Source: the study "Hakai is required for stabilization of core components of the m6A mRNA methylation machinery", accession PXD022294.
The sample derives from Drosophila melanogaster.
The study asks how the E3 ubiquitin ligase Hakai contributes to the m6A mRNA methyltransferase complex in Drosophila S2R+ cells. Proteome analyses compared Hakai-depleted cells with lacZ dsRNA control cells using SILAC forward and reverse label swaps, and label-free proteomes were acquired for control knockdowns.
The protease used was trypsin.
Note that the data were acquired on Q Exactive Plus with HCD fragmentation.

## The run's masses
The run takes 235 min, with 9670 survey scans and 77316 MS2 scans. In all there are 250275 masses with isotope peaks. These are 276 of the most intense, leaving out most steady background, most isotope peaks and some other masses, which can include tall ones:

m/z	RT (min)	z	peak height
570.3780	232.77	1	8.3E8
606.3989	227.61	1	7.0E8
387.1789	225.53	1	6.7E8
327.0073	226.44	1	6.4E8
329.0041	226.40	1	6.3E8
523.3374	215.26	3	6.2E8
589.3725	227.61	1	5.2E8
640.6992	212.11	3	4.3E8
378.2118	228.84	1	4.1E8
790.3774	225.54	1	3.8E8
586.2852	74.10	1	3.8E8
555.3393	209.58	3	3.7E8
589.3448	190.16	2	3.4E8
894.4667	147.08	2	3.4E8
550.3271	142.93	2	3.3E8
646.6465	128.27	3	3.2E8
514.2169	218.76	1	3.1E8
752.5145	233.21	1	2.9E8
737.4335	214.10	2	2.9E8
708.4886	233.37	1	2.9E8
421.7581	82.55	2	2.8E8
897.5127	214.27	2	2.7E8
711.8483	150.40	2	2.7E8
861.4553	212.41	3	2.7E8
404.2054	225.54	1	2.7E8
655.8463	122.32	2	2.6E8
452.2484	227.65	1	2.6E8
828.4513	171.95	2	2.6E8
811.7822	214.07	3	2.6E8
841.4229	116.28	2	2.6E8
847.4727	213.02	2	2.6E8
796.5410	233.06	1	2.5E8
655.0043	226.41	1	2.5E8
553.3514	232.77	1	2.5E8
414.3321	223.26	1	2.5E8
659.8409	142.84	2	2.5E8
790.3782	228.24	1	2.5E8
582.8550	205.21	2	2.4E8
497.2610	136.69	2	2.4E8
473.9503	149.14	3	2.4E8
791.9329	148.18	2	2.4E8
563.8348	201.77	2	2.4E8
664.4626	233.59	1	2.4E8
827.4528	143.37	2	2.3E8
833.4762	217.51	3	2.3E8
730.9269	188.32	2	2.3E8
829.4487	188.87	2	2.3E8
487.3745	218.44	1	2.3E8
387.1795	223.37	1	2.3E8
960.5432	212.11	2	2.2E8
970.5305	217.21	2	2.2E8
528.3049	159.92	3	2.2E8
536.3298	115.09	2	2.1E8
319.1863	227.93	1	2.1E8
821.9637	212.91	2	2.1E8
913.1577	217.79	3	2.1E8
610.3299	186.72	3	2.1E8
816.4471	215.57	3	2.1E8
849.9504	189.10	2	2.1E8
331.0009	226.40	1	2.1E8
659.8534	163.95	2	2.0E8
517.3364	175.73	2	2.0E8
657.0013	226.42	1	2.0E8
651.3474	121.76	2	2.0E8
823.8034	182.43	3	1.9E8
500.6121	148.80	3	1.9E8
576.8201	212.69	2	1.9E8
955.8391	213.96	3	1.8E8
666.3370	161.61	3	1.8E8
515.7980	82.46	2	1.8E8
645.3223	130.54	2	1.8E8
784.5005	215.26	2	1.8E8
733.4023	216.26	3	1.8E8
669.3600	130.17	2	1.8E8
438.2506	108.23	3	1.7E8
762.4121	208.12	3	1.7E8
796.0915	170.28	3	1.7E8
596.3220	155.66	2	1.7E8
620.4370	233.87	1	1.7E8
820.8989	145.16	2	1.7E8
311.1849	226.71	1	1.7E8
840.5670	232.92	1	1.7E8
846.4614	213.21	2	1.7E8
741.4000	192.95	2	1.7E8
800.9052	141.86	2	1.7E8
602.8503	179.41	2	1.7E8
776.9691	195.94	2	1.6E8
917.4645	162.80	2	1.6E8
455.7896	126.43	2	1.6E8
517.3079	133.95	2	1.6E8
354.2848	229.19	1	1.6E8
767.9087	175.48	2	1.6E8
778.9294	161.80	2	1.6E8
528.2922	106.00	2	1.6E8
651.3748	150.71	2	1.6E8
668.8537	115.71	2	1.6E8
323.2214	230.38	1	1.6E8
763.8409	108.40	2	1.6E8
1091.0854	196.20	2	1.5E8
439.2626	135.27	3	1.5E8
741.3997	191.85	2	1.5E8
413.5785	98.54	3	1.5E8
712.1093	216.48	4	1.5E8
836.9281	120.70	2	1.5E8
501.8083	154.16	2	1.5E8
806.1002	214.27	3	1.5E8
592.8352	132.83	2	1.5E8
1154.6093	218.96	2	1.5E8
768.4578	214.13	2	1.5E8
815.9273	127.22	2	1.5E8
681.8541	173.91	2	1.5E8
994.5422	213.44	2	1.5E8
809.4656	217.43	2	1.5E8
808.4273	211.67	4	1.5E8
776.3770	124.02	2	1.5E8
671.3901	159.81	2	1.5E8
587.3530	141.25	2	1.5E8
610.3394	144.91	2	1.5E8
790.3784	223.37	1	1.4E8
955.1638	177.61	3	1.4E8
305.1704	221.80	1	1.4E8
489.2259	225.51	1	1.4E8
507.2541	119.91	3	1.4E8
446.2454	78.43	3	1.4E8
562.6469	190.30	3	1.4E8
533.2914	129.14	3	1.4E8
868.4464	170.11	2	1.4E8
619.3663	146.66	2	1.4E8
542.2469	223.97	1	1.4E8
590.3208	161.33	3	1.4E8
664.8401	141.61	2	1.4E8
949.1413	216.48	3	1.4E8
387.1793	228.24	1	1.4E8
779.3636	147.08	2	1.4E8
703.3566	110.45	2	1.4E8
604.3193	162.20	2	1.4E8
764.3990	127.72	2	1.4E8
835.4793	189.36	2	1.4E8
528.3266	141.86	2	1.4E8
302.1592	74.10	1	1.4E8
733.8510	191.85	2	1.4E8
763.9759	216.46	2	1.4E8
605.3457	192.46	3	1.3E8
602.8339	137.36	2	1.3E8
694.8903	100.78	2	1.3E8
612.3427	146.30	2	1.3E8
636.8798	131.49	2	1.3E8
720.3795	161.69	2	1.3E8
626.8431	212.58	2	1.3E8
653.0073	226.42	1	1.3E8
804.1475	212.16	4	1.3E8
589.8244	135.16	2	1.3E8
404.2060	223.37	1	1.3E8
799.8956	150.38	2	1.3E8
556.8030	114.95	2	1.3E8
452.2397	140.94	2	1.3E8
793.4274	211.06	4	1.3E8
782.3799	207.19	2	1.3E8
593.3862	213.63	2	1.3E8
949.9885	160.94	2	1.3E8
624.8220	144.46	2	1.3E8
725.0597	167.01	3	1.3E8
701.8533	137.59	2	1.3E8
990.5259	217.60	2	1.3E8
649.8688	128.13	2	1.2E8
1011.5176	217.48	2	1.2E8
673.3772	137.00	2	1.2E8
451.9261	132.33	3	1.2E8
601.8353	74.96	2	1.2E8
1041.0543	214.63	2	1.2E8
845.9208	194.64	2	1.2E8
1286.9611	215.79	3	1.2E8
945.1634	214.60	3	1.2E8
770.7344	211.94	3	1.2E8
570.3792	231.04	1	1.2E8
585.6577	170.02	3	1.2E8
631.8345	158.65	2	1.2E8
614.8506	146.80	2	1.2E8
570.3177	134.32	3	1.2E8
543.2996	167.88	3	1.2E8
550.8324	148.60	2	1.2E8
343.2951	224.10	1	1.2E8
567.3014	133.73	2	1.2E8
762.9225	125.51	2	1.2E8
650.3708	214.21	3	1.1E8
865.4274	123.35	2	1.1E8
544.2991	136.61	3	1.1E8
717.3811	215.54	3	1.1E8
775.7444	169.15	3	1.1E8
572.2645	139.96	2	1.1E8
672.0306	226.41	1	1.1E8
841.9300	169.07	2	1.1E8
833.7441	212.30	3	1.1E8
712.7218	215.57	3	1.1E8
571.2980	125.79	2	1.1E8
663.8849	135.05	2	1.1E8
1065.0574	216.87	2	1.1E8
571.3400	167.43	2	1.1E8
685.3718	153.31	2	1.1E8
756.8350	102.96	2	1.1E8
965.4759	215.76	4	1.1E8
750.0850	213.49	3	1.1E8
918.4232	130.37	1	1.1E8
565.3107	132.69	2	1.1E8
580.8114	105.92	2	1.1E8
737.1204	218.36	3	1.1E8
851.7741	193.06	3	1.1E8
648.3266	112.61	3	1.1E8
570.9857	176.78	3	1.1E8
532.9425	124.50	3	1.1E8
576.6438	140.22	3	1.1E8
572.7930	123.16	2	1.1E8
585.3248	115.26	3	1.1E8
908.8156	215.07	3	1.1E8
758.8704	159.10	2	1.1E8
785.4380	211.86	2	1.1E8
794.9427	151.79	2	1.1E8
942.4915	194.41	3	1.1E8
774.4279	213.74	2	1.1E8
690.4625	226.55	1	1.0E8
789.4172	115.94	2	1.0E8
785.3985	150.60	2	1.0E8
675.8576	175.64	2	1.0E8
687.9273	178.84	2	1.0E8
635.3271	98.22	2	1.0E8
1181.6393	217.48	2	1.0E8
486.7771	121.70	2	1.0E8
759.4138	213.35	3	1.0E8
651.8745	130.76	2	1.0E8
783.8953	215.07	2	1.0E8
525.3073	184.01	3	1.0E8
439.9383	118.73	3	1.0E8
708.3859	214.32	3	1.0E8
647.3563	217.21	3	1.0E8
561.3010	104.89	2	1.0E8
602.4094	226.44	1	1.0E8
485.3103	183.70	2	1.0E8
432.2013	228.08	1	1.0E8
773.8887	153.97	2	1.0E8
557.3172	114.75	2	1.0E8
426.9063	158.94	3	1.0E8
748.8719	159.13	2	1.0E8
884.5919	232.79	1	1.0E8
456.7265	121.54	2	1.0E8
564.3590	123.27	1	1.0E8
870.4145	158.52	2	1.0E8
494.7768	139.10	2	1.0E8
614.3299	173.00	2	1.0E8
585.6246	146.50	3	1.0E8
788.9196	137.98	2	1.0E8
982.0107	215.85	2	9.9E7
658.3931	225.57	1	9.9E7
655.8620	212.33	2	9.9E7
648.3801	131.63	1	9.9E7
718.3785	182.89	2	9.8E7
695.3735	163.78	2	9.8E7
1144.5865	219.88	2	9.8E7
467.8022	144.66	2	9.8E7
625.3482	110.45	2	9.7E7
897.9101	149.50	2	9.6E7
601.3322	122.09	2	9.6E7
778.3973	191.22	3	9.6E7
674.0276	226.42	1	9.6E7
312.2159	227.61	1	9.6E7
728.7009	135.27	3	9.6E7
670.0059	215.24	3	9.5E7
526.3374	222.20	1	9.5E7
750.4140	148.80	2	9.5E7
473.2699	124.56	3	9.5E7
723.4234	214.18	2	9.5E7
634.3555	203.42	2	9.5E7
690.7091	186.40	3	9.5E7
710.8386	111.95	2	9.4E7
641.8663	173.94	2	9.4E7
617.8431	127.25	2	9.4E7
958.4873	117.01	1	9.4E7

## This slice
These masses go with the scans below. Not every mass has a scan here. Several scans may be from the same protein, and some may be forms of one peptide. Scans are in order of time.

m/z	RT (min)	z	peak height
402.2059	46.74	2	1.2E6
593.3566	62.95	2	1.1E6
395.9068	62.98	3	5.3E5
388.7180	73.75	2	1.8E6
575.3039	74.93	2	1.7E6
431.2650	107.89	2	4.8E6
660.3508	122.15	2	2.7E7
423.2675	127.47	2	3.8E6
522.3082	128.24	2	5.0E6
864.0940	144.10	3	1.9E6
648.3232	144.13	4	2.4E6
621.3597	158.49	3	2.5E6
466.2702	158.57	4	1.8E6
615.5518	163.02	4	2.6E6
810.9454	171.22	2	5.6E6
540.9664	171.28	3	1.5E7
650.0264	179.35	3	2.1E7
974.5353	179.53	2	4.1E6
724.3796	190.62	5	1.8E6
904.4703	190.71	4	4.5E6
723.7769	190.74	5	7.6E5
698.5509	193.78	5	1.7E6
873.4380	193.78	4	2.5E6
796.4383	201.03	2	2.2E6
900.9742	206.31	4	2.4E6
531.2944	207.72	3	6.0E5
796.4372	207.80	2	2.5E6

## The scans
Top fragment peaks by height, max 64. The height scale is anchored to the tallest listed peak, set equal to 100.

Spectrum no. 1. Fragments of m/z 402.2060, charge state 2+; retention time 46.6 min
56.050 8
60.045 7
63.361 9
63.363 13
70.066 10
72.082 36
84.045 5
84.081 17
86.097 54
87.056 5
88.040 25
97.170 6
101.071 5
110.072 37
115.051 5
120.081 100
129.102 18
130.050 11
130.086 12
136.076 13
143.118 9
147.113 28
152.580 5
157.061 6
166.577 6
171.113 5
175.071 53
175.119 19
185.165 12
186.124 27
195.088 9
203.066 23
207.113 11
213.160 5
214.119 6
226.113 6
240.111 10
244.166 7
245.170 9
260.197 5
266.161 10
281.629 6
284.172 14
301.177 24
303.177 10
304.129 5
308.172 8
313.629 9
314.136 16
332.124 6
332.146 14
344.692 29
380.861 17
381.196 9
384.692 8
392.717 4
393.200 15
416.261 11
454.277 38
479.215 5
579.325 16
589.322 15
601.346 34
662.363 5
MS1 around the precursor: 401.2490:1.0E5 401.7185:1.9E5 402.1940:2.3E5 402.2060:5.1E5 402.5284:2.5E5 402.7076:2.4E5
Peak labels: 147.113 is y1, 284.172 is y2, 454.277 is y4, 601.346 is y5, 301.177 is y5(2+), 344.692 is y6(2+), 203.066 is b2, 129.102 is y1-H2O, 130.086 is y1-NH3, 266.161 is y2-H2O, 332.124 is b3-H2O, 88.040 is a1, 175.071 is a2, 393.200 is precursor-H2O(2+), 143.118 is GL-CO internal, 171.113 is GL internal, 308.172 is GLH internal, 60.045 is immonium S, 84.081 is immonium K-NH3, 86.097 is immonium L/I, 110.072 is immonium H, 120.081 is immonium F
Proposed peptides:
* DSFGLHK, 99%

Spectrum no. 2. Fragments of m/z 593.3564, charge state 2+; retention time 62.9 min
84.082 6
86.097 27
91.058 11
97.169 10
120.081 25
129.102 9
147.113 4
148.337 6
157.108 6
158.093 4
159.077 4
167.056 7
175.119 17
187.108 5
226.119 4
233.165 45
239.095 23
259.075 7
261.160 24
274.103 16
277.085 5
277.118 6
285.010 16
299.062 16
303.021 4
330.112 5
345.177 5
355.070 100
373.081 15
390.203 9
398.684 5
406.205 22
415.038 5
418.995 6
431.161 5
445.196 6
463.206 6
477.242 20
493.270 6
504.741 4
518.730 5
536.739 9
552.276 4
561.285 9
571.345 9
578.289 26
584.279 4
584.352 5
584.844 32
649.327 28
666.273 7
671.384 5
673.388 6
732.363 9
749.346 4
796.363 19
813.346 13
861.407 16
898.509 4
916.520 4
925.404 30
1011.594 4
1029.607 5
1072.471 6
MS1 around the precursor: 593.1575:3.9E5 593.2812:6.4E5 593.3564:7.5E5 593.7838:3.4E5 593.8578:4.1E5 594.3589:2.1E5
Peak labels: 175.119 is y1, 916.520 is y8, 1029.607 is y9, 671.384 is b6, 898.509 is b8, 1011.594 is b9, 157.108 is y1-H2O, 158.093 is y1-NH3, 584.352 is precursor-H2O(2+), 584.844 is precursor-NH3(2+), 86.097 is immonium L/I
Proposed peptides:
* RITTQAVQIR, 90%
Probably mixed in: LFEM(+15.99)ATAGSSR, 2+, precursor 593.28. Ions: 261.160 is b2, 390.203 is b3, 406.205 is y4, 477.242 is y5, 578.289 is y6, 649.327 is y7, 796.363 is y8, 925.404 is y9, 1072.471 is y10

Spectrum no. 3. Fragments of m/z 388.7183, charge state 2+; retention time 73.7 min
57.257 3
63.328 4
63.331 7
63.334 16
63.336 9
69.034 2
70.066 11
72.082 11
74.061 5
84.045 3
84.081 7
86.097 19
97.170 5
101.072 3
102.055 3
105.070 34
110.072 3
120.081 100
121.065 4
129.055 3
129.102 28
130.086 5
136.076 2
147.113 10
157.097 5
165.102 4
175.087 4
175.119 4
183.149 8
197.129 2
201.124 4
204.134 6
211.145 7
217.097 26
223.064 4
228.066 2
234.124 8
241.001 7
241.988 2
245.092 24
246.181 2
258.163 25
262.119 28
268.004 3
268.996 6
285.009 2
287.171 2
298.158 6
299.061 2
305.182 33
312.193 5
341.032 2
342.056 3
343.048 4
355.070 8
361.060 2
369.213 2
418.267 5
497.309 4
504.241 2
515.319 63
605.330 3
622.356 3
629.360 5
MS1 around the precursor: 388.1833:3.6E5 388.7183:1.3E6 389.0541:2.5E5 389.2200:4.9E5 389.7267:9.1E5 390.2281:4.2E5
Peak labels: 147.113 is y1, 204.134 is y2, 305.182 is y3, 418.267 is y4, 515.319 is y5, 258.163 is y5(2+), 629.360 is y6, 262.119 is b2, 129.102 is y1-H2O, 130.086 is y1-NH3, 287.171 is y3-H2O, 201.124 is y4-NH3(2+), 497.309 is y5-H2O, 245.092 is b2-NH3, 234.124 is a2, 183.149 is PI-CO internal, 211.145 is PI internal, 312.193 is PIT internal, 369.213 is PITG internal, 70.066 is immonium P, 74.061 is immonium T, 84.081 is immonium K-NH3, 86.097 is immonium L/I, 120.081 is immonium F
Proposed peptides:
* FNPITGK, 99%

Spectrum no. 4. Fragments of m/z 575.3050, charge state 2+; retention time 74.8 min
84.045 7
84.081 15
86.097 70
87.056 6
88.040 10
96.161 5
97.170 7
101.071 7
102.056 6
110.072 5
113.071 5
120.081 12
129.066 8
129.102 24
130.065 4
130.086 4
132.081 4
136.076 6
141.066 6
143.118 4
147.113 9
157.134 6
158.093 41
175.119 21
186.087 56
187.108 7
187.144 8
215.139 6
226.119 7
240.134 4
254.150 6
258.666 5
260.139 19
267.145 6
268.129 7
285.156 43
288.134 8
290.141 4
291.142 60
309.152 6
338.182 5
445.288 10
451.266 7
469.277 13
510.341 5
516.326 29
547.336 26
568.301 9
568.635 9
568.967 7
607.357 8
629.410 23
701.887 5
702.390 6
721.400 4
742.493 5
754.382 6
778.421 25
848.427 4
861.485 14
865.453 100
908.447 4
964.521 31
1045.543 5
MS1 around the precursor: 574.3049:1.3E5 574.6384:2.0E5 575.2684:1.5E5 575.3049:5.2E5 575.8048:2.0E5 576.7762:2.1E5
Peak labels: 175.119 is y1, 338.182 is y2, 451.266 is y3, 607.357 is y5, 721.400 is y6, 778.421 is y7, 865.453 is y8, 964.521 is y9, 186.087 is b2, 285.156 is b3, 848.427 is y8-NH3, 267.145 is b3-H2O, 268.129 is b3-NH3, 87.056 is a1, 158.093 is a2, 187.108 is VS internal, 86.097 is immonium L/I, 136.076 is immonium Y
Proposed peptides:
* NAVSGNGVLYR, 99%

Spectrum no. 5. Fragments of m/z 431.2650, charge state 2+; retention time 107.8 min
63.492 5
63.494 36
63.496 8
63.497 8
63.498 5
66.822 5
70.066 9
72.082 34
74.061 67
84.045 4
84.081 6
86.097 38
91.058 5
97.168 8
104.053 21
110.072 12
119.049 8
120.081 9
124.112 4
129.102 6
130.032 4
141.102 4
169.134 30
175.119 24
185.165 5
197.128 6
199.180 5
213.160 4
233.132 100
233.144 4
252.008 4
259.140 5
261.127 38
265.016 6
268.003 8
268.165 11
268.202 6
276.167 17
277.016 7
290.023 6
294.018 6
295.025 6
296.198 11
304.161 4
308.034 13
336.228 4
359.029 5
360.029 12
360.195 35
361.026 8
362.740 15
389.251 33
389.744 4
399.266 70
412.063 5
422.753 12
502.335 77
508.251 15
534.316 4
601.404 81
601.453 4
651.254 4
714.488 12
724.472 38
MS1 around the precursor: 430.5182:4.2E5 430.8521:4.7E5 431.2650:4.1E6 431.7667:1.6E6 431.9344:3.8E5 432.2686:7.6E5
Peak labels: 175.119 is y1, 276.167 is y2, 389.251 is y3, 502.335 is y4, 601.404 is y5, 714.488 is y6, 261.127 is b2, 360.195 is b3, 259.140 is y2-NH3, 197.128 is b2-CH4SO, 296.198 is b3-CH4SO, 233.132 is a2, 399.266 is precursor-CH4SO(2+), 422.753 is precursor-NH3(2+), 185.165 is LV-CO internal, 213.160 is LV internal, 72.082 is immonium V, 74.061 is immonium T, 86.097 is immonium L/I, 104.053 is immonium M
Proposed peptides:
* M(+15.99)LVLLTR, 99%

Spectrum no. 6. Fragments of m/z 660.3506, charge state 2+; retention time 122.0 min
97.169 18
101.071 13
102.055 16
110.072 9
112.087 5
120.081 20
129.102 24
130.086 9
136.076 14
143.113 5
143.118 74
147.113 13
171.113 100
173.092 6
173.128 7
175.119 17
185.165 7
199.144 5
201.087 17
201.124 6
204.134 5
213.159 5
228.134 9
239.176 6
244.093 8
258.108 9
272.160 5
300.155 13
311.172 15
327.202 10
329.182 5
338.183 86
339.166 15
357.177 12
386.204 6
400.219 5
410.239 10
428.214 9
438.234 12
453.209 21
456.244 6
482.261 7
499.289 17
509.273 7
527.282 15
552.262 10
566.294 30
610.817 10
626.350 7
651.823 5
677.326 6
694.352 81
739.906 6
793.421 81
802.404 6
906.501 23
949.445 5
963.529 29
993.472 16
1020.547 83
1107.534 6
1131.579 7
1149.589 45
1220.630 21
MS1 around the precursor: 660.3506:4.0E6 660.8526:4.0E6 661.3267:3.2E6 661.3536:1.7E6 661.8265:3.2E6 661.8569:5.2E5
Peak labels: 175.119 is y1, 338.183 is y2, 453.209 is y3, 566.294 is y4, 694.352 is y5, 793.421 is y6, 906.501 is y7, 963.529 is y8, 482.261 is y8(2+), 1020.547 is y9, 1149.589 is y10, 1220.630 is y11, 610.817 is y11(2+), 171.113 is b2, 300.155 is b3, 357.177 is b4, 527.282 is b6, 626.350 is b7, 677.326 is y5-NH3, 1131.579 is y10-H2O, 339.166 is b4-H2O, 509.273 is b6-H2O, 143.118 is a2, 272.160 is a3, 329.182 is a4, 499.289 is a6, 173.092 is AE-CO internal, 185.165 is LV-CO internal, 201.087 is AE internal, 213.159 is LV internal, 228.134 is VQ internal, 244.093 is EGG internal, 258.108 is AEG internal, 327.202 is GGLV internal, 456.244 is VQLD internal, 101.071 is immonium Q, 102.055 is immonium E, 112.087 is immonium R-NH3, 136.076 is immonium Y
Proposed peptides:
* VAEGGLVQLDYR, 99%

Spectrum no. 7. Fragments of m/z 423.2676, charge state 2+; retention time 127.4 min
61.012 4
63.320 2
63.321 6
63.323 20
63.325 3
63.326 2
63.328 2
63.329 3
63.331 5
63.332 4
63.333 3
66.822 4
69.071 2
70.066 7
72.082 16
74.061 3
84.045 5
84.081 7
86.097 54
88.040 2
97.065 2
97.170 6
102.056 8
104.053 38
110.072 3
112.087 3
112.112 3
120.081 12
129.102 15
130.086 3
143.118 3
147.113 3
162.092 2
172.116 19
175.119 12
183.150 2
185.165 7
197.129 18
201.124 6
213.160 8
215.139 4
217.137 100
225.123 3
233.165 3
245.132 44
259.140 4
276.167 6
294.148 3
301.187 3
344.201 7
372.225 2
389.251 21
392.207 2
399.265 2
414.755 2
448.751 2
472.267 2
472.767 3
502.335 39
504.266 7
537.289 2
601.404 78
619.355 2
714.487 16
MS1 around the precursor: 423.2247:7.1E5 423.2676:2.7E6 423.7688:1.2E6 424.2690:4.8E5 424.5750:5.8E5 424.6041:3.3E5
Against scan 5, the neutral mass is about 15.99 Da lighter. The peaks in common include scan 5's y1, y2, y3, y4, y5 and y6. Moved by the same mass: that scan's b2 to 245.132, b3 to 344.201.
Peak labels: 175.119 is y1, 276.167 is y2, 389.251 is y3, 502.335 is y4, 601.404 is y5, 714.487 is y6, 245.132 is b2, 344.201 is b3, 259.140 is y2-NH3, 372.225 is y3-NH3, 217.137 is a2, 414.755 is precursor-NH3(2+), 185.165 is LV-CO internal, 197.129 is LT-H2O internal, 213.160 is LV internal, 215.139 is LT internal, 72.082 is immonium V, 74.061 is immonium T, 86.097 is immonium L/I, 104.053 is immonium M, 112.087 is immonium R-NH3
Proposed peptides:
* MLVLLTR, 99%

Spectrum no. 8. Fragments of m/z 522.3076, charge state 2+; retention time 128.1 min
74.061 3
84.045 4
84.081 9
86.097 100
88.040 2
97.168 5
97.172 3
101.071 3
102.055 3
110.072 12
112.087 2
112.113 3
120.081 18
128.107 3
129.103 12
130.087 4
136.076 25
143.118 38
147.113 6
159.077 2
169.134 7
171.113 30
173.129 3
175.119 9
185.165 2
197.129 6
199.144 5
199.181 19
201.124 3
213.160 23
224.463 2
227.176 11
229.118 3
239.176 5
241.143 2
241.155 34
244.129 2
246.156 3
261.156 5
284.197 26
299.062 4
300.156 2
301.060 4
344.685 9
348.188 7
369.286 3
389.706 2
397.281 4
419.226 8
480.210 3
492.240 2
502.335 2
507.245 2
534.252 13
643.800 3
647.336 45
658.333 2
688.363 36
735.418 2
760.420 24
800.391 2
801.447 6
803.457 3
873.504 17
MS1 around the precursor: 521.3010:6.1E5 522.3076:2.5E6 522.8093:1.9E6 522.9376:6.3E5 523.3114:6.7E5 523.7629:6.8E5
Peak labels: 147.113 is y1, 261.156 is y2, 348.188 is y3, 419.226 is y4, 534.252 is y5, 647.336 is y6, 760.420 is y7, 873.504 is y8, 171.113 is b2, 284.197 is b3, 397.281 is b4, 129.103 is y1-H2O, 130.087 is y1-NH3, 244.129 is y2-NH3, 143.118 is a2, 369.286 is a4, 159.077 is AS internal, 199.181 is IL-CO internal, 201.124 is LD-CO internal, 227.176 is IL internal, 229.118 is LD internal, 300.156 is LDA internal, 84.081 is immonium K-NH3, 86.097 is immonium L/I, 88.040 is immonium D
Proposed peptides:
* GILLLDASNK, 99%

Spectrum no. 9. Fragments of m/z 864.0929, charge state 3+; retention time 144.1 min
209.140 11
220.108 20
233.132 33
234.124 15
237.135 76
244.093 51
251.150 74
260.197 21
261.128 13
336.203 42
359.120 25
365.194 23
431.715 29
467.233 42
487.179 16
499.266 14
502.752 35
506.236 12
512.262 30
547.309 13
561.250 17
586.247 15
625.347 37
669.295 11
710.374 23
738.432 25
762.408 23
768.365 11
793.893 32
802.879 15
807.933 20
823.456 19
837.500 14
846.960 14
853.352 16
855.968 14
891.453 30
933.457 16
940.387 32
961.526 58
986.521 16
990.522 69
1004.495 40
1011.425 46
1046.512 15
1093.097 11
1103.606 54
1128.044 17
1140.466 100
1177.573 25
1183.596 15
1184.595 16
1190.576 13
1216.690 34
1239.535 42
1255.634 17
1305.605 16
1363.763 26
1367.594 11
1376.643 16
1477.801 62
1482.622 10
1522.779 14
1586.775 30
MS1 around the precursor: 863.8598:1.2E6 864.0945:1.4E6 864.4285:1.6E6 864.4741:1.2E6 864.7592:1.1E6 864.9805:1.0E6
Peak labels: 260.197 is y2, 547.309 is y5, 710.374 is y6, 823.456 is y7, 986.521 is y8, 1190.576 is y10, 1305.605 is y11, 1376.643 is y12, 1586.775 is y14, 793.893 is y14(2+), 1046.512 is y19(2+), 1128.044 is y20(2+), 1177.573 is y21(2+), 237.135 is b2, 336.203 is b3, 499.266 is b4, 431.715 is b7(2+), 933.457 is b8, 467.233 is b8(2+), 1004.495 is b9, 502.752 is b9(2+), 802.879 is b15(2+), 1522.779 is y14-CH4SO, 209.140 is a2, 244.093 is ADG internal, 506.236 is PEHAA internal
Proposed peptides:
* VHVYPEHAAPLADGM(+15.99)YLYTADLK, 99%
Probably mixed in: LHNFLIVETTAGGISR, 2+, precursor 864.48. Ions: 251.150 is b2, 365.194 is b3, 512.262 is b4, 625.347 is b5, 738.432 is b6, 762.408 is y8, 837.500 is b7, 891.453 is y9, 990.522 is y10, 1103.606 is y11, 1216.690 is y12, 1363.763 is y13, 1477.801 is y14

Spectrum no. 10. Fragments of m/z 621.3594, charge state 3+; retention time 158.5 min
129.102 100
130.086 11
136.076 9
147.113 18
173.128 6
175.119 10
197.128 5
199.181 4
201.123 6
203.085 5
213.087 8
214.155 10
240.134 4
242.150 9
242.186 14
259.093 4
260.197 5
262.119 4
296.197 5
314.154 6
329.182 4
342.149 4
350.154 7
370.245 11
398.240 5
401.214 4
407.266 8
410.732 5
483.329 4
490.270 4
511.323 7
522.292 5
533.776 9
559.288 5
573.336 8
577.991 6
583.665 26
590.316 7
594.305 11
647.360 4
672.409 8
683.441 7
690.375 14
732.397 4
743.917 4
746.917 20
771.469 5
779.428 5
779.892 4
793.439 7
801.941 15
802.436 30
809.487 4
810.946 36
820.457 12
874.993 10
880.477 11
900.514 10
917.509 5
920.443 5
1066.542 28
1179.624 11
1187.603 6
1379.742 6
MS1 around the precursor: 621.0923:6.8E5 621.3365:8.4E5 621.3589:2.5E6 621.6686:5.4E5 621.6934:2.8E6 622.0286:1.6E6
Peak labels: 147.113 is y1, 260.197 is y2, 407.266 is y3, 522.292 is y4, 779.428 is y6, 880.477 is y7, 1066.542 is y9, 533.776 is y9(2+), 1179.624 is y10, 590.316 is y10(2+), 1379.742 is y12, 690.375 is y12(2+), 746.917 is y13(2+), 810.946 is y14(2+), 874.993 is y15(2+), 583.665 is y15(3+), 242.186 is b2, 370.245 is b3, 483.329 is b4, 683.441 is b6, 801.941 is b14(2+), 129.102 is y1-H2O, 130.086 is y1-NH3, 802.436 is y14-NH3(2+), 173.128 is LS-CO internal, 201.123 is LS internal, 214.155 is QL-CO internal, 242.150 is QL internal, 329.182 is QLS internal
Proposed peptides:
* IKQLSLLGETEKDFLK, 99%

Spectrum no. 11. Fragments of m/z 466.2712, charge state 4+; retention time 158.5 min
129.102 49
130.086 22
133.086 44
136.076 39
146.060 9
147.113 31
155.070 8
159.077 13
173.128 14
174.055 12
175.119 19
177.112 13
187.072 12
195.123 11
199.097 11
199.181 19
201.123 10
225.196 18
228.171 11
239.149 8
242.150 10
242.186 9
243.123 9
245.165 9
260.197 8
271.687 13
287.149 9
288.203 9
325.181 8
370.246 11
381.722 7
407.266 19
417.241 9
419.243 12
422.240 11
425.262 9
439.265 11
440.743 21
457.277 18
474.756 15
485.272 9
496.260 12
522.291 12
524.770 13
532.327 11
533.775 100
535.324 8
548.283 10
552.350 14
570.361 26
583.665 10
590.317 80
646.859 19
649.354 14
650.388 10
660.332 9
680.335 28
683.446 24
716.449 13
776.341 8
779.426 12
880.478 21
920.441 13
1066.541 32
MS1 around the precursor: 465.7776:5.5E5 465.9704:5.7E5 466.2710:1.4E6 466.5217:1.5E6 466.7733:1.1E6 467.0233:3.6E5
The same neutral mass as scan 10, in a different charge state and at about the same time. The peaks in common include scan 10's y3, y4, y6, y7, y9, y9(2+), y10(2+) and y15(3+).
Peak labels: 147.113 is y1, 260.197 is y2, 407.266 is y3, 522.291 is y4, 650.388 is y5, 779.426 is y6, 880.478 is y7, 440.743 is y7(2+), 1066.541 is y9, 533.775 is y9(2+), 590.317 is y10(2+), 646.859 is y11(2+), 583.665 is y15(3+), 242.186 is b2, 370.246 is b3, 570.361 is b5, 683.446 is b6, 129.102 is y1-H2O, 130.086 is y1-NH3, 496.260 is y8-H2O(2+), 524.770 is y9-H2O(2+), 177.112 is b3-NH3(2+), 552.350 is b5-H2O, 159.077 is GE-CO internal, 173.128 is LS-CO internal, 187.072 is GE internal, 201.123 is LS internal, 242.150 is QL internal, 457.277 is KQLS internal
Proposed peptides:
* IKQLSLLGETEKDFLK, 95%

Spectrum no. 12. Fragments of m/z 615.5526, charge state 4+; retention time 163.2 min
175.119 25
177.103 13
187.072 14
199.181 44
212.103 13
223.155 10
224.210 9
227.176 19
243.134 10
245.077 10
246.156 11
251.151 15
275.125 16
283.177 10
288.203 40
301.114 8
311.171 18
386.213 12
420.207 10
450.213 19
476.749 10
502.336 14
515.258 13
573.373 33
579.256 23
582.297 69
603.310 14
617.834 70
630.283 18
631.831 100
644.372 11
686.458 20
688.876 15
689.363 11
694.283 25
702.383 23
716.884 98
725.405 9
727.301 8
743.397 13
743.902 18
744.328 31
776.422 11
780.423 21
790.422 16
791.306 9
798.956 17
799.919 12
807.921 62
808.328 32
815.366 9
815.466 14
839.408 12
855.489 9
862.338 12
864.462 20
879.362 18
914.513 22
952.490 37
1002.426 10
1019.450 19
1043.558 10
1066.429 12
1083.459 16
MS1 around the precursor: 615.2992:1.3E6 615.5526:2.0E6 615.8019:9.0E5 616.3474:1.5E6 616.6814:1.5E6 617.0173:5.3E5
Peak labels: 175.119 is y1, 450.213 is y3, 579.256 is y4, 694.283 is y5, 808.328 is y6, 879.362 is y7, 1083.459 is y9, 275.125 is b2, 839.408 is b6, 420.207 is b6(2+), 952.490 is b7, 476.749 is b7(2+), 582.297 is b9(2+), 631.831 is b10(2+), 716.884 is b12(2+), 790.422 is b13(2+), 386.213 is y3-CH4SO, 515.258 is y4-CH4SO, 630.283 is y5-CH4SO, 744.328 is y6-CH4SO, 791.306 is y6-NH3, 815.366 is y7-CH4SO, 862.338 is y7-NH3, 1019.450 is y9-CH4SO, 1066.429 is y9-NH3, 212.103 is PN internal, 223.155 is LH-CO internal, 245.077 is DE internal, 251.151 is LH internal, 301.114 is AND internal, 311.171 is PNV internal
Proposed peptides:
* HHWQLHLPNVIGFANDEQM(+15.99)R picked at isotope +1, 99%

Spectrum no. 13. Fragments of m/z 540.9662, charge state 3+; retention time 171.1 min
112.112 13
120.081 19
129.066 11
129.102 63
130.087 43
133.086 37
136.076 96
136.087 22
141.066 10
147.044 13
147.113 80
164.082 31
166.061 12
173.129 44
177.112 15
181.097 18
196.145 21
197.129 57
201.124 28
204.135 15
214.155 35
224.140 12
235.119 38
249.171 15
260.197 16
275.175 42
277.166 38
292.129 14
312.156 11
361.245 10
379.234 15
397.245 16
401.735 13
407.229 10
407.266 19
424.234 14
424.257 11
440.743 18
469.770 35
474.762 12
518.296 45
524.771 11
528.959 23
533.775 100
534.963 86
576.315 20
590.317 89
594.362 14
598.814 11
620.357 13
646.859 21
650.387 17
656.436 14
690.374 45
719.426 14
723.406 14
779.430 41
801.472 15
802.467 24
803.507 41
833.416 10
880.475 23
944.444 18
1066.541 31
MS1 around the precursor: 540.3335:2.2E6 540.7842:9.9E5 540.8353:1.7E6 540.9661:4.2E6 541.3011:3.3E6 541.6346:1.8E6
Relative to scan 11, this peptide measures about 241.18 Da lighter. Shared peaks include scan 11's y5, y6, y7, y7(2+), y9, y9(2+), y10(2+) and y11(2+).
Peak labels: 147.113 is y1, 260.197 is y2, 407.266 is y3, 204.135 is y3(2+), 650.387 is y5, 779.430 is y6, 880.475 is y7, 440.743 is y7(2+), 1066.541 is y9, 533.775 is y9(2+), 590.317 is y10(2+), 646.859 is y11(2+), 690.374 is y12(2+), 129.102 is y1-H2O, 130.087 is y1-NH3, 524.771 is y9-H2O(2+), 224.140 is b2-H2O, 312.156 is b3-NH3, 424.257 is b4-H2O, 594.362 is b6-H2O, 723.406 is b7-H2O, 598.814 is b11-H2O(2+), 214.155 is a2, 534.963 is precursor-H2O(3+), 173.129 is LS-CO internal, 201.124 is LS internal, 120.081 is immonium F
Proposed peptides:
* QLSLLGETEKDFLK, 99%

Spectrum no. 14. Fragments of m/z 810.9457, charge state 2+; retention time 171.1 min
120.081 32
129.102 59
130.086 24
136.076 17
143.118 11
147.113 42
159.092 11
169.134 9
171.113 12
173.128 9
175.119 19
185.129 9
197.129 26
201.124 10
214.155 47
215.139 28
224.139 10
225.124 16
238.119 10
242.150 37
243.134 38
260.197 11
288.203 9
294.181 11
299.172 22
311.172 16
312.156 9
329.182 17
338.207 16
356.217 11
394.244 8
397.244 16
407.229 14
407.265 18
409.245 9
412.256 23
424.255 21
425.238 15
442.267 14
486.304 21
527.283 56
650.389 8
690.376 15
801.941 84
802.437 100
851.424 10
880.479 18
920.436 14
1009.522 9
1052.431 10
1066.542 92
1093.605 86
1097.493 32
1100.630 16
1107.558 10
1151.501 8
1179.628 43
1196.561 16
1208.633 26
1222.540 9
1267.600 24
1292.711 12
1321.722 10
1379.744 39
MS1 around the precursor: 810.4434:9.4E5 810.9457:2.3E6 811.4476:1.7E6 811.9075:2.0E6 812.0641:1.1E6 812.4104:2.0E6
Same neutral mass as scan 13, in a different charge state and at about the same time. Recurring here: scan 13's y1, y2, y3, y5, y7, y9 and y12(2+).
Peak labels: 147.113 is y1, 260.197 is y2, 407.265 is y3, 650.389 is y5, 880.479 is y7, 1009.522 is y8, 1066.542 is y9, 1179.628 is y10, 1292.711 is y11, 1379.744 is y12, 690.376 is y12(2+), 242.150 is b2, 329.182 is b3, 442.267 is b4, 129.102 is y1-H2O, 130.086 is y1-NH3, 224.139 is b2-H2O, 225.124 is b2-NH3, 311.172 is b3-H2O, 312.156 is b3-NH3, 424.255 is b4-H2O, 425.238 is b4-NH3, 214.155 is a2, 801.941 is precursor-H2O(2+), 802.437 is precursor-NH3(2+), 143.118 is LG-CO internal, 171.113 is LG internal, 173.128 is LS-CO internal, 201.124 is LS internal, 120.081 is immonium F
Proposed peptides:
* QLSLLGETEKDFLK, 99%

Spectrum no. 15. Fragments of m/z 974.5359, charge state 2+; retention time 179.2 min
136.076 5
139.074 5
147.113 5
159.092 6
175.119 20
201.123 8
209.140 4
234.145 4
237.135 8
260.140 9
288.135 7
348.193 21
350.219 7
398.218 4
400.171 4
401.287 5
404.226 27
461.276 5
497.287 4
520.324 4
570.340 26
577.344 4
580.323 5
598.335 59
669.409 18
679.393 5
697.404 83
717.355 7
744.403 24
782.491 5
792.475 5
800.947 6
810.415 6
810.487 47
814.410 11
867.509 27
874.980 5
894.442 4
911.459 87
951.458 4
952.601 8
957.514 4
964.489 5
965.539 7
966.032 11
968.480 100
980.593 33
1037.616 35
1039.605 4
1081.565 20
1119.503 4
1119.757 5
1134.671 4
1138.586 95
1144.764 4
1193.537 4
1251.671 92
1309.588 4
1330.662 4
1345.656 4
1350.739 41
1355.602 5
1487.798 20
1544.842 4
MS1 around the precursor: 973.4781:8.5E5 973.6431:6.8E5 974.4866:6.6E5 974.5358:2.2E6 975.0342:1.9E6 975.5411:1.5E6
Peak labels: 175.119 is y1, 404.226 is y3, 717.355 is y6, 814.410 is y7, 911.459 is y8, 968.480 is y9, 1081.565 is y10, 1138.586 is y11, 1251.671 is y12, 1350.739 is y13, 1487.798 is y14, 744.403 is y14(2+), 800.947 is y15(2+), 201.123 is b2, 348.193 is b3, 461.276 is b4, 598.335 is b5, 697.404 is b6, 810.487 is b7, 867.509 is b8, 980.593 is b9, 1037.616 is b10, 1134.671 is b11, 1544.842 is b15, 951.458 is y9-NH3, 580.323 is b5-H2O, 679.393 is b6-H2O, 792.475 is b7-H2O, 570.340 is a5, 669.409 is a6, 782.491 is a7, 952.601 is a9, 965.539 is precursor-H2O(2+), 966.032 is precursor-NH3(2+), 209.140 is HV-CO internal, 237.135 is HV internal, 350.219 is LHV internal, 398.218 is FLH internal, 497.287 is FLHV internal
Proposed peptides:
* SLFLHVIGLGPPPTDTQR, 99%

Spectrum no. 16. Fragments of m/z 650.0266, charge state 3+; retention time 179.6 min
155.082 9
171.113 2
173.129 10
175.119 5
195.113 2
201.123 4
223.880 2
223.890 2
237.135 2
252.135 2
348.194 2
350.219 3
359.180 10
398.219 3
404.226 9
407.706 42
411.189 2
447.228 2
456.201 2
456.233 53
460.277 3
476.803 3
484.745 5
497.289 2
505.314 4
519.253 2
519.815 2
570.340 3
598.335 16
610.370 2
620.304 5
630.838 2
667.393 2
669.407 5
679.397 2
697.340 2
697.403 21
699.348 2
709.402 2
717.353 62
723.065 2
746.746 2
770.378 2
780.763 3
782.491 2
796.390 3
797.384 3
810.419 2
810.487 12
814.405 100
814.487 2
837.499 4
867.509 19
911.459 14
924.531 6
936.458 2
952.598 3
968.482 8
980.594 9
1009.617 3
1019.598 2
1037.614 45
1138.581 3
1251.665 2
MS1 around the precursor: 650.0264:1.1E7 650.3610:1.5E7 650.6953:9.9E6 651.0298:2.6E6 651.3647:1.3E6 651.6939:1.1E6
The same neutral mass as scan 15, at another charge and at about the same time. Shared peaks include scan 15's y1, y3, y6, y7, y8, y9, y11 and y12.
Peak labels: 175.119 is y1, 404.226 is y3, 519.253 is y4, 620.304 is y5, 717.353 is y6, 359.180 is y6(2+), 814.405 is y7, 407.706 is y7(2+), 911.459 is y8, 456.233 is y8(2+), 968.482 is y9, 484.745 is y9(2+), 1138.581 is y11, 1251.665 is y12, 201.123 is b2, 348.194 is b3, 598.335 is b5, 697.403 is b6, 810.487 is b7, 867.509 is b8, 980.594 is b9, 1037.614 is b10, 699.348 is y6-H2O, 796.390 is y7-H2O, 797.384 is y7-NH3, 447.228 is y8-H2O(2+), 679.397 is b6-H2O, 1019.598 is b10-H2O, 173.129 is a2, 570.340 is a5, 669.407 is a6, 782.491 is a7, 952.598 is a9, 1009.617 is a10, 155.082 is GP internal, 171.113 is IG internal, 195.113 is PP internal, 237.135 is HV internal, 252.135 is GPP internal, 350.219 is LHV internal, 398.219 is FLH internal, 411.189 is PPTD internal, 497.289 is FLHV internal
Proposed peptides:
* SLFLHVIGLGPPPTDTQR, 99%

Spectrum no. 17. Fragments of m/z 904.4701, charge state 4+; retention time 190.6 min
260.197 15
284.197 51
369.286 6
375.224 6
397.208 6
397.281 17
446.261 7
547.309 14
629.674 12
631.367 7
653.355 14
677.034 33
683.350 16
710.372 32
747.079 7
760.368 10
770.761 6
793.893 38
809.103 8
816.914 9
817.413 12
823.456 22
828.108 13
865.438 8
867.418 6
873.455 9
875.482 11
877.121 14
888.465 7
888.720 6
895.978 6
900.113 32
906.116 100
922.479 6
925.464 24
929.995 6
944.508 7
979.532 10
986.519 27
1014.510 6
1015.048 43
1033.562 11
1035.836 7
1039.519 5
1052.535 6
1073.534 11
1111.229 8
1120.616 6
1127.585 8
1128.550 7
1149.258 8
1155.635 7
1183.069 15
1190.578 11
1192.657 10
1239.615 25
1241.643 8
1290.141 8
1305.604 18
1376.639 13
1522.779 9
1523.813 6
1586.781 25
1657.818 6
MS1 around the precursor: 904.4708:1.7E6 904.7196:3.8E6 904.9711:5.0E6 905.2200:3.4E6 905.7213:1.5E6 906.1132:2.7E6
Compared with scan 9, the neutral mass is about 1024.59 Da heavier. Shared peaks include that scan's y6, y7, y8, y10, y11, y12, y14 and y14(2+). Moved by the same mass, divided by the ion's charge: that scan's b8(2+) to 979.532 (b18(2+) here), b9(2+) to 1015.048 (b19(2+) here).
Peak labels: 260.197 is y2, 375.224 is y3, 446.261 is y4, 547.309 is y5, 710.372 is y6, 823.456 is y7, 986.519 is y8, 1190.578 is y10, 1305.604 is y11, 1376.639 is y12, 1586.781 is y14, 793.893 is y14(2+), 1657.818 is y15, 1035.836 is y28(3+), 1073.534 is y29(3+), 1111.229 is y30(3+), 284.197 is b3, 397.281 is b4, 631.367 is b12(2+), 875.482 is b16(2+), 629.674 is b17(3+), 979.532 is b18(2+), 653.355 is b18(3+), 1015.048 is b19(2+), 677.034 is b19(3+), 747.079 is b21(3+), 1155.635 is b22(2+), 770.761 is b22(3+), 809.103 is b23(3+), 828.108 is b24(3+), 877.121 is b25(3+), 1522.779 is y14-CH4SO, 369.286 is a4, 888.465 is precursor-CH4SO(4+), 397.208 is PLAD internal, 888.720 is precursor-CH4SO(4+) 13C
Proposed peptides:
* GILLLDASNKVHVYPEHAAPLADGM(+15.99)YLYTADLK, 99%

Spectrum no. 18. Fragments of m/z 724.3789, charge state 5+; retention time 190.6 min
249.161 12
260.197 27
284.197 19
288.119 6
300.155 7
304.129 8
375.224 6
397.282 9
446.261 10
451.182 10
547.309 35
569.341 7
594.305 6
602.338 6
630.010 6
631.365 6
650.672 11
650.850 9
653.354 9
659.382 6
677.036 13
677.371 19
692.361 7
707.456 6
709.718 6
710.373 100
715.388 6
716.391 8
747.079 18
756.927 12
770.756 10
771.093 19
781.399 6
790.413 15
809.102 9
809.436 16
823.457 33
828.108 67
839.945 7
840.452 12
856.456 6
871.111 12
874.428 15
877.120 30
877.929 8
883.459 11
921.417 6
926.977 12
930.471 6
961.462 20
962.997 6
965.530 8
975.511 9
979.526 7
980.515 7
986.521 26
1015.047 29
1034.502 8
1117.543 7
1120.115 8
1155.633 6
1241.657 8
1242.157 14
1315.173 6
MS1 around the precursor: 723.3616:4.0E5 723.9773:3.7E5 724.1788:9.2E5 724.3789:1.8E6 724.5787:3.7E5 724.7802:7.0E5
Peak labels: 260.197 is y2, 375.224 is y3, 446.261 is y4, 547.309 is y5, 710.373 is y6, 823.457 is y7, 986.521 is y8, 284.197 is b3, 397.282 is b4, 631.365 is b12(2+), 979.526 is b18(2+), 653.354 is b18(3+), 1015.047 is b19(2+), 677.036 is b19(3+), 1120.115 is b21(2+), 747.079 is b21(3+), 1155.633 is b22(2+), 770.756 is b22(3+), 809.102 is b23(3+), 1241.657 is b24(2+), 828.108 is b24(3+), 1315.173 is b25(2+), 877.120 is b25(3+), 692.361 is y6-H2O, 288.119 is TAD internal, 300.155 is LDA internal, 451.182 is YTAD internal, 677.371 is b19(3+) 13C, 771.093 is b22(3+) 13C, 809.436 is b23(3+) 13C, 1242.157 is b24(2+) 13C
Proposed peptides:
* GILLLDASNKVHVYPEHAAPLADGM(+15.99)YLYTADLK picked at isotope +3, 99%

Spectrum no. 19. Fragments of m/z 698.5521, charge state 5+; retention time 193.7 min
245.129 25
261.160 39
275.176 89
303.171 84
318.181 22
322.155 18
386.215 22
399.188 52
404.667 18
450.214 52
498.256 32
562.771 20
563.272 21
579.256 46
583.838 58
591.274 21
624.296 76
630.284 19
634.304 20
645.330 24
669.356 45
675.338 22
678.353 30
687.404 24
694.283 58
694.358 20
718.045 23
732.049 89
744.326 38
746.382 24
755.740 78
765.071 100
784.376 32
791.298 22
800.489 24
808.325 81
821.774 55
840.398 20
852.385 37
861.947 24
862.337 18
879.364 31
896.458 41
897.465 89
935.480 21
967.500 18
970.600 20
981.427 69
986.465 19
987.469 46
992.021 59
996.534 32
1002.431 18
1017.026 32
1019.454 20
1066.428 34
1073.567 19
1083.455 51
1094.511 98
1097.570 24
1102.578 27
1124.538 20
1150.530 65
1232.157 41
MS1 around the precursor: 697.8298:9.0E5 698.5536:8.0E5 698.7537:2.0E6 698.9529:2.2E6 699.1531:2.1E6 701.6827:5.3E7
Peak labels: 322.155 is y2, 450.214 is y3, 579.256 is y4, 694.283 is y5, 808.325 is y6, 404.667 is y6(2+), 879.364 is y7, 1083.455 is y9, 261.160 is b2, 318.181 is b3, 746.382 is b13(2+), 935.480 is b16(2+), 992.021 is b17(2+), 1097.570 is b19(2+), 732.049 is b19(3+), 765.071 is b20(3+), 1232.157 is b22(2+), 821.774 is b22(3+), 386.215 is y3-CH4SO, 630.284 is y5-CH4SO, 744.326 is y6-CH4SO, 791.298 is y6-NH3, 862.337 is y7-NH3, 1019.454 is y9-CH4SO, 1066.428 is y9-NH3
Proposed peptides:
* IFGIDNVSGKHHWQLHLPNVIGFANDEQM(+15.99)R, 99%

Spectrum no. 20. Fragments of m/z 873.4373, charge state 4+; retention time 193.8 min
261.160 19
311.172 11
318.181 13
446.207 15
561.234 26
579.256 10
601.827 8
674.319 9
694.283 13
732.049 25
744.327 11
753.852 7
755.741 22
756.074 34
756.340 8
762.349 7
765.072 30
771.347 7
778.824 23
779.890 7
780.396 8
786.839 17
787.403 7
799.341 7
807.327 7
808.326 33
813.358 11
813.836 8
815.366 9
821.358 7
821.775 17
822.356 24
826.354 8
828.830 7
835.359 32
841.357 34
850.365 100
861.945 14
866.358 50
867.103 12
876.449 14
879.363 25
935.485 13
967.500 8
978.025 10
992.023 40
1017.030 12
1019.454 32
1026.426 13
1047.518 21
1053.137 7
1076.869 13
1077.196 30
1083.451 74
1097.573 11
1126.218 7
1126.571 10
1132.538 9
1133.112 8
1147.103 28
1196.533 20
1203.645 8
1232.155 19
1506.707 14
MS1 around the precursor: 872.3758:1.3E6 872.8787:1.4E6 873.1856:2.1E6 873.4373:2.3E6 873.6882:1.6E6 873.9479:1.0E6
Peak labels: 579.256 is y4, 694.283 is y5, 808.326 is y6, 879.363 is y7, 1026.426 is y8, 1083.451 is y9, 1196.533 is y10, 1506.707 is y13, 753.852 is y13(2+), 1076.869 is y28(3+), 261.160 is b2, 318.181 is b3, 935.485 is b16(2+), 992.023 is b17(2+), 1097.573 is b19(2+), 732.049 is b19(3+), 1147.103 is b20(2+), 765.072 is b20(3+), 1203.645 is b21(2+), 1232.155 is b22(2+), 821.775 is b22(3+), 744.327 is y6-CH4SO, 815.366 is y7-CH4SO, 1019.454 is y9-CH4SO, 1132.538 is y10-CH4SO, 311.172 is PNV internal, 1077.196 is y28(3+) 13C
Proposed peptides:
* IFGIDNVSGKHHWQLHLPNVIGFANDEQM(+15.99)R picked at isotope +2, 90%

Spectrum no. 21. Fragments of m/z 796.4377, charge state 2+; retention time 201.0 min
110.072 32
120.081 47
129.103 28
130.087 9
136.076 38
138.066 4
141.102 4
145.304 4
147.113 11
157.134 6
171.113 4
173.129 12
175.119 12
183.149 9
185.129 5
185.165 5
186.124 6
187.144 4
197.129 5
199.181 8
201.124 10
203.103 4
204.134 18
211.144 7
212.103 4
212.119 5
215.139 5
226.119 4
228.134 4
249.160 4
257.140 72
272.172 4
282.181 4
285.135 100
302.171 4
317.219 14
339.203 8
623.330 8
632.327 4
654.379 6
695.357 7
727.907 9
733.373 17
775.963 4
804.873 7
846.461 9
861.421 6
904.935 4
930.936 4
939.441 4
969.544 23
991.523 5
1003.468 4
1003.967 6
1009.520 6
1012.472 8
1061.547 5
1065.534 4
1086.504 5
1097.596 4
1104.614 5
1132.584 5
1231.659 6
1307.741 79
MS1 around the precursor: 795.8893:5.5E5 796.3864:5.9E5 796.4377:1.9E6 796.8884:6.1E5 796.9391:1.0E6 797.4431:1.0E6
Peak labels: 147.113 is y1, 204.134 is y2, 317.219 is y3, 969.544 is y8, 1097.596 is y9, 1307.741 is y11, 654.379 is y11(2+), 727.907 is y12(2+), 285.135 is b2, 623.330 is b5, 129.103 is y1-H2O, 130.087 is y1-NH3, 186.124 is y2-H2O, 257.140 is a2, 171.113 is LG internal, 183.149 is PL-CO internal, 187.144 is TI-CO internal, 197.129 is TI-H2O internal, 211.144 is PL internal, 215.139 is TI internal, 226.119 is QP internal, 339.203 is PLQ internal, 110.072 is immonium H, 120.081 is immonium F
Proposed peptides:
* HFPLQPLC(+125.05)TILGK, 99%

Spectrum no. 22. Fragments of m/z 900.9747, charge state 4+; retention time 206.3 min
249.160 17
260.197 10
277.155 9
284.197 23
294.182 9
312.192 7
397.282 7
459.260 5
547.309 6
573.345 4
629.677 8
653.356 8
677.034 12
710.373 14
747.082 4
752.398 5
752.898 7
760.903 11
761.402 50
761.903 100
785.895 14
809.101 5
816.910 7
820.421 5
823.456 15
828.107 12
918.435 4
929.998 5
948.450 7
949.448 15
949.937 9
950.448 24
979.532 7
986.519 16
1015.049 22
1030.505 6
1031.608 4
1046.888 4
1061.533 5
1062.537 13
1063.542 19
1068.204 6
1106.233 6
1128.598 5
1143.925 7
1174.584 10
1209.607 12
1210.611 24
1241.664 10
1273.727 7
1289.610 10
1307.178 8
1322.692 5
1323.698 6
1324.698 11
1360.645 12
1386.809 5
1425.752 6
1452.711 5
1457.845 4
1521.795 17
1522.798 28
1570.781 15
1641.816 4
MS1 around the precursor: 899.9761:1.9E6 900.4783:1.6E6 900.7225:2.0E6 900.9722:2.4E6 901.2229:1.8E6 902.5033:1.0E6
Peak labels: 260.197 is y2, 547.309 is y5, 710.373 is y6, 823.456 is y7, 986.519 is y8, 1174.584 is y10, 1289.610 is y11, 1360.645 is y12, 1570.781 is y14, 785.895 is y14(2+), 1641.816 is y15, 1030.505 is y28(3+), 1068.204 is y29(3+), 284.197 is b3, 397.282 is b4, 629.677 is b17(3+), 979.532 is b18(2+), 653.356 is b18(3+), 1015.049 is b19(2+), 677.034 is b19(3+), 747.082 is b21(3+), 809.101 is b23(3+), 1241.664 is b24(2+), 828.107 is b24(3+), 1307.178 is b25(2+)
Proposed peptides:
* GILLLDASNKVHVYPEHAAPLADGMYLYTADLK picked at isotope +2, 90%

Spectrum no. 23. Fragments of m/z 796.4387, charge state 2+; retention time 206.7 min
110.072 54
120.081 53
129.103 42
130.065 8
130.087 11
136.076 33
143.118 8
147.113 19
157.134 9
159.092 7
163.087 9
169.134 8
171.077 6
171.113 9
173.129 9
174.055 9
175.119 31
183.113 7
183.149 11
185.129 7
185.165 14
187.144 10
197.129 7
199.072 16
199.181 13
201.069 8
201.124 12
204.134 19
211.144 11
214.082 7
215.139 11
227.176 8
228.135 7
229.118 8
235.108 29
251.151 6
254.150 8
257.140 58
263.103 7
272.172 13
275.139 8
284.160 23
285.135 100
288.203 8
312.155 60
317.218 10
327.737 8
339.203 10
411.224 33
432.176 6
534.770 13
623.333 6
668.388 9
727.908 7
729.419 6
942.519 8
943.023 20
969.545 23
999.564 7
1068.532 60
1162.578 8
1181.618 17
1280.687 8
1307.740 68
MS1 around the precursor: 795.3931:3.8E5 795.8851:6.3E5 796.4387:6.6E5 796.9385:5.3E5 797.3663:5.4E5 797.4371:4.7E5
Same precursor as scan 21, but 6 min later. The peaks in common include scan 21's b2, b5, y1, y2, y3, y8, y11 and y12(2+).
Peak labels: 147.113 is y1, 204.134 is y2, 317.218 is y3, 969.545 is y8, 1307.740 is y11, 727.908 is y12(2+), 285.135 is b2, 623.333 is b5, 1162.578 is b9, 129.103 is y1-H2O, 130.087 is y1-NH3, 257.140 is a2, 339.203 is PLQ internal, 110.072 is immonium H, 120.081 is immonium F
Proposed peptides:
* HFPLQPLC(+125.05)TILGK, 99%

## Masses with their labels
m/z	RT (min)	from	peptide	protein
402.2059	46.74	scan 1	DSFGLHK	EMC1
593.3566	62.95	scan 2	RITTQAVQIR	EMC1
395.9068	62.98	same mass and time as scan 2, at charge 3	RITTQAVQIR	EMC1
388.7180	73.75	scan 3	FNPITGK	EMC1
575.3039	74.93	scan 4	NAVSGNGVLYR	EMC1
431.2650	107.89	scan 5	M(+15.99)LVLLTR	EMC1
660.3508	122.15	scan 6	VAEGGLVQLDYR	EMC1
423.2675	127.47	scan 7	MLVLLTR	EMC1
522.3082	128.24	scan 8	GILLLDASNK	EMC1
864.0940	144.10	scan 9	VHVYPEHAAPLADGM(+15.99)YLYTADLK	EMC1
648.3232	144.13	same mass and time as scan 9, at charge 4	VHVYPEHAAPLADGM(+15.99)YLYTADLK	EMC1
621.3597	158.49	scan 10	IKQLSLLGETEKDFLK	EMC1
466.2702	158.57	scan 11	IKQLSLLGETEKDFLK	EMC1
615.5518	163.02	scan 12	HHWQLHLPNVIGFANDEQM(+15.99)R picked at isotope +1	EMC1
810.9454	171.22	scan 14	QLSLLGETEKDFLK	EMC1
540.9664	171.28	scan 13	QLSLLGETEKDFLK	EMC1
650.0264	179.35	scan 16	SLFLHVIGLGPPPTDTQR	EMC1
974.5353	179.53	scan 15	SLFLHVIGLGPPPTDTQR	EMC1
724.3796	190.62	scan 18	GILLLDASNKVHVYPEHAAPLADGM(+15.99)YLYTADLK picked at isotope +3	EMC1
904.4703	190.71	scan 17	GILLLDASNKVHVYPEHAAPLADGM(+15.99)YLYTADLK	EMC1
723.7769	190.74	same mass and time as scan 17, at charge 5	GILLLDASNKVHVYPEHAAPLADGM(+15.99)YLYTADLK	EMC1
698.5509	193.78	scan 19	IFGIDNVSGKHHWQLHLPNVIGFANDEQM(+15.99)R	EMC1
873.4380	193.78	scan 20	IFGIDNVSGKHHWQLHLPNVIGFANDEQM(+15.99)R picked at isotope +2	EMC1
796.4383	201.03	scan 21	HFPLQPLC(+125.05)TILGK	EMC1
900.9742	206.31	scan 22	GILLLDASNKVHVYPEHAAPLADGMYLYTADLK picked at isotope +2	EMC1
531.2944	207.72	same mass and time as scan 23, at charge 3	HFPLQPLC(+125.05)TILGK	EMC1
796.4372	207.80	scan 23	HFPLQPLC(+125.05)TILGK	EMC1

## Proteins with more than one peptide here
- Scans 1, 2, 3, 4, 5, 6, 7, 8, 9, 10, 11, 12, 13, 14, 15, 16, 17, 18, 19, 20, 21, 22 and 23: 15 peptides of ER membrane protein complex subunit 1 (EMC1, Q9VHY6). These scans cover residues 416-443, 449-462, 466-495 and 504-595 of its 915 residues.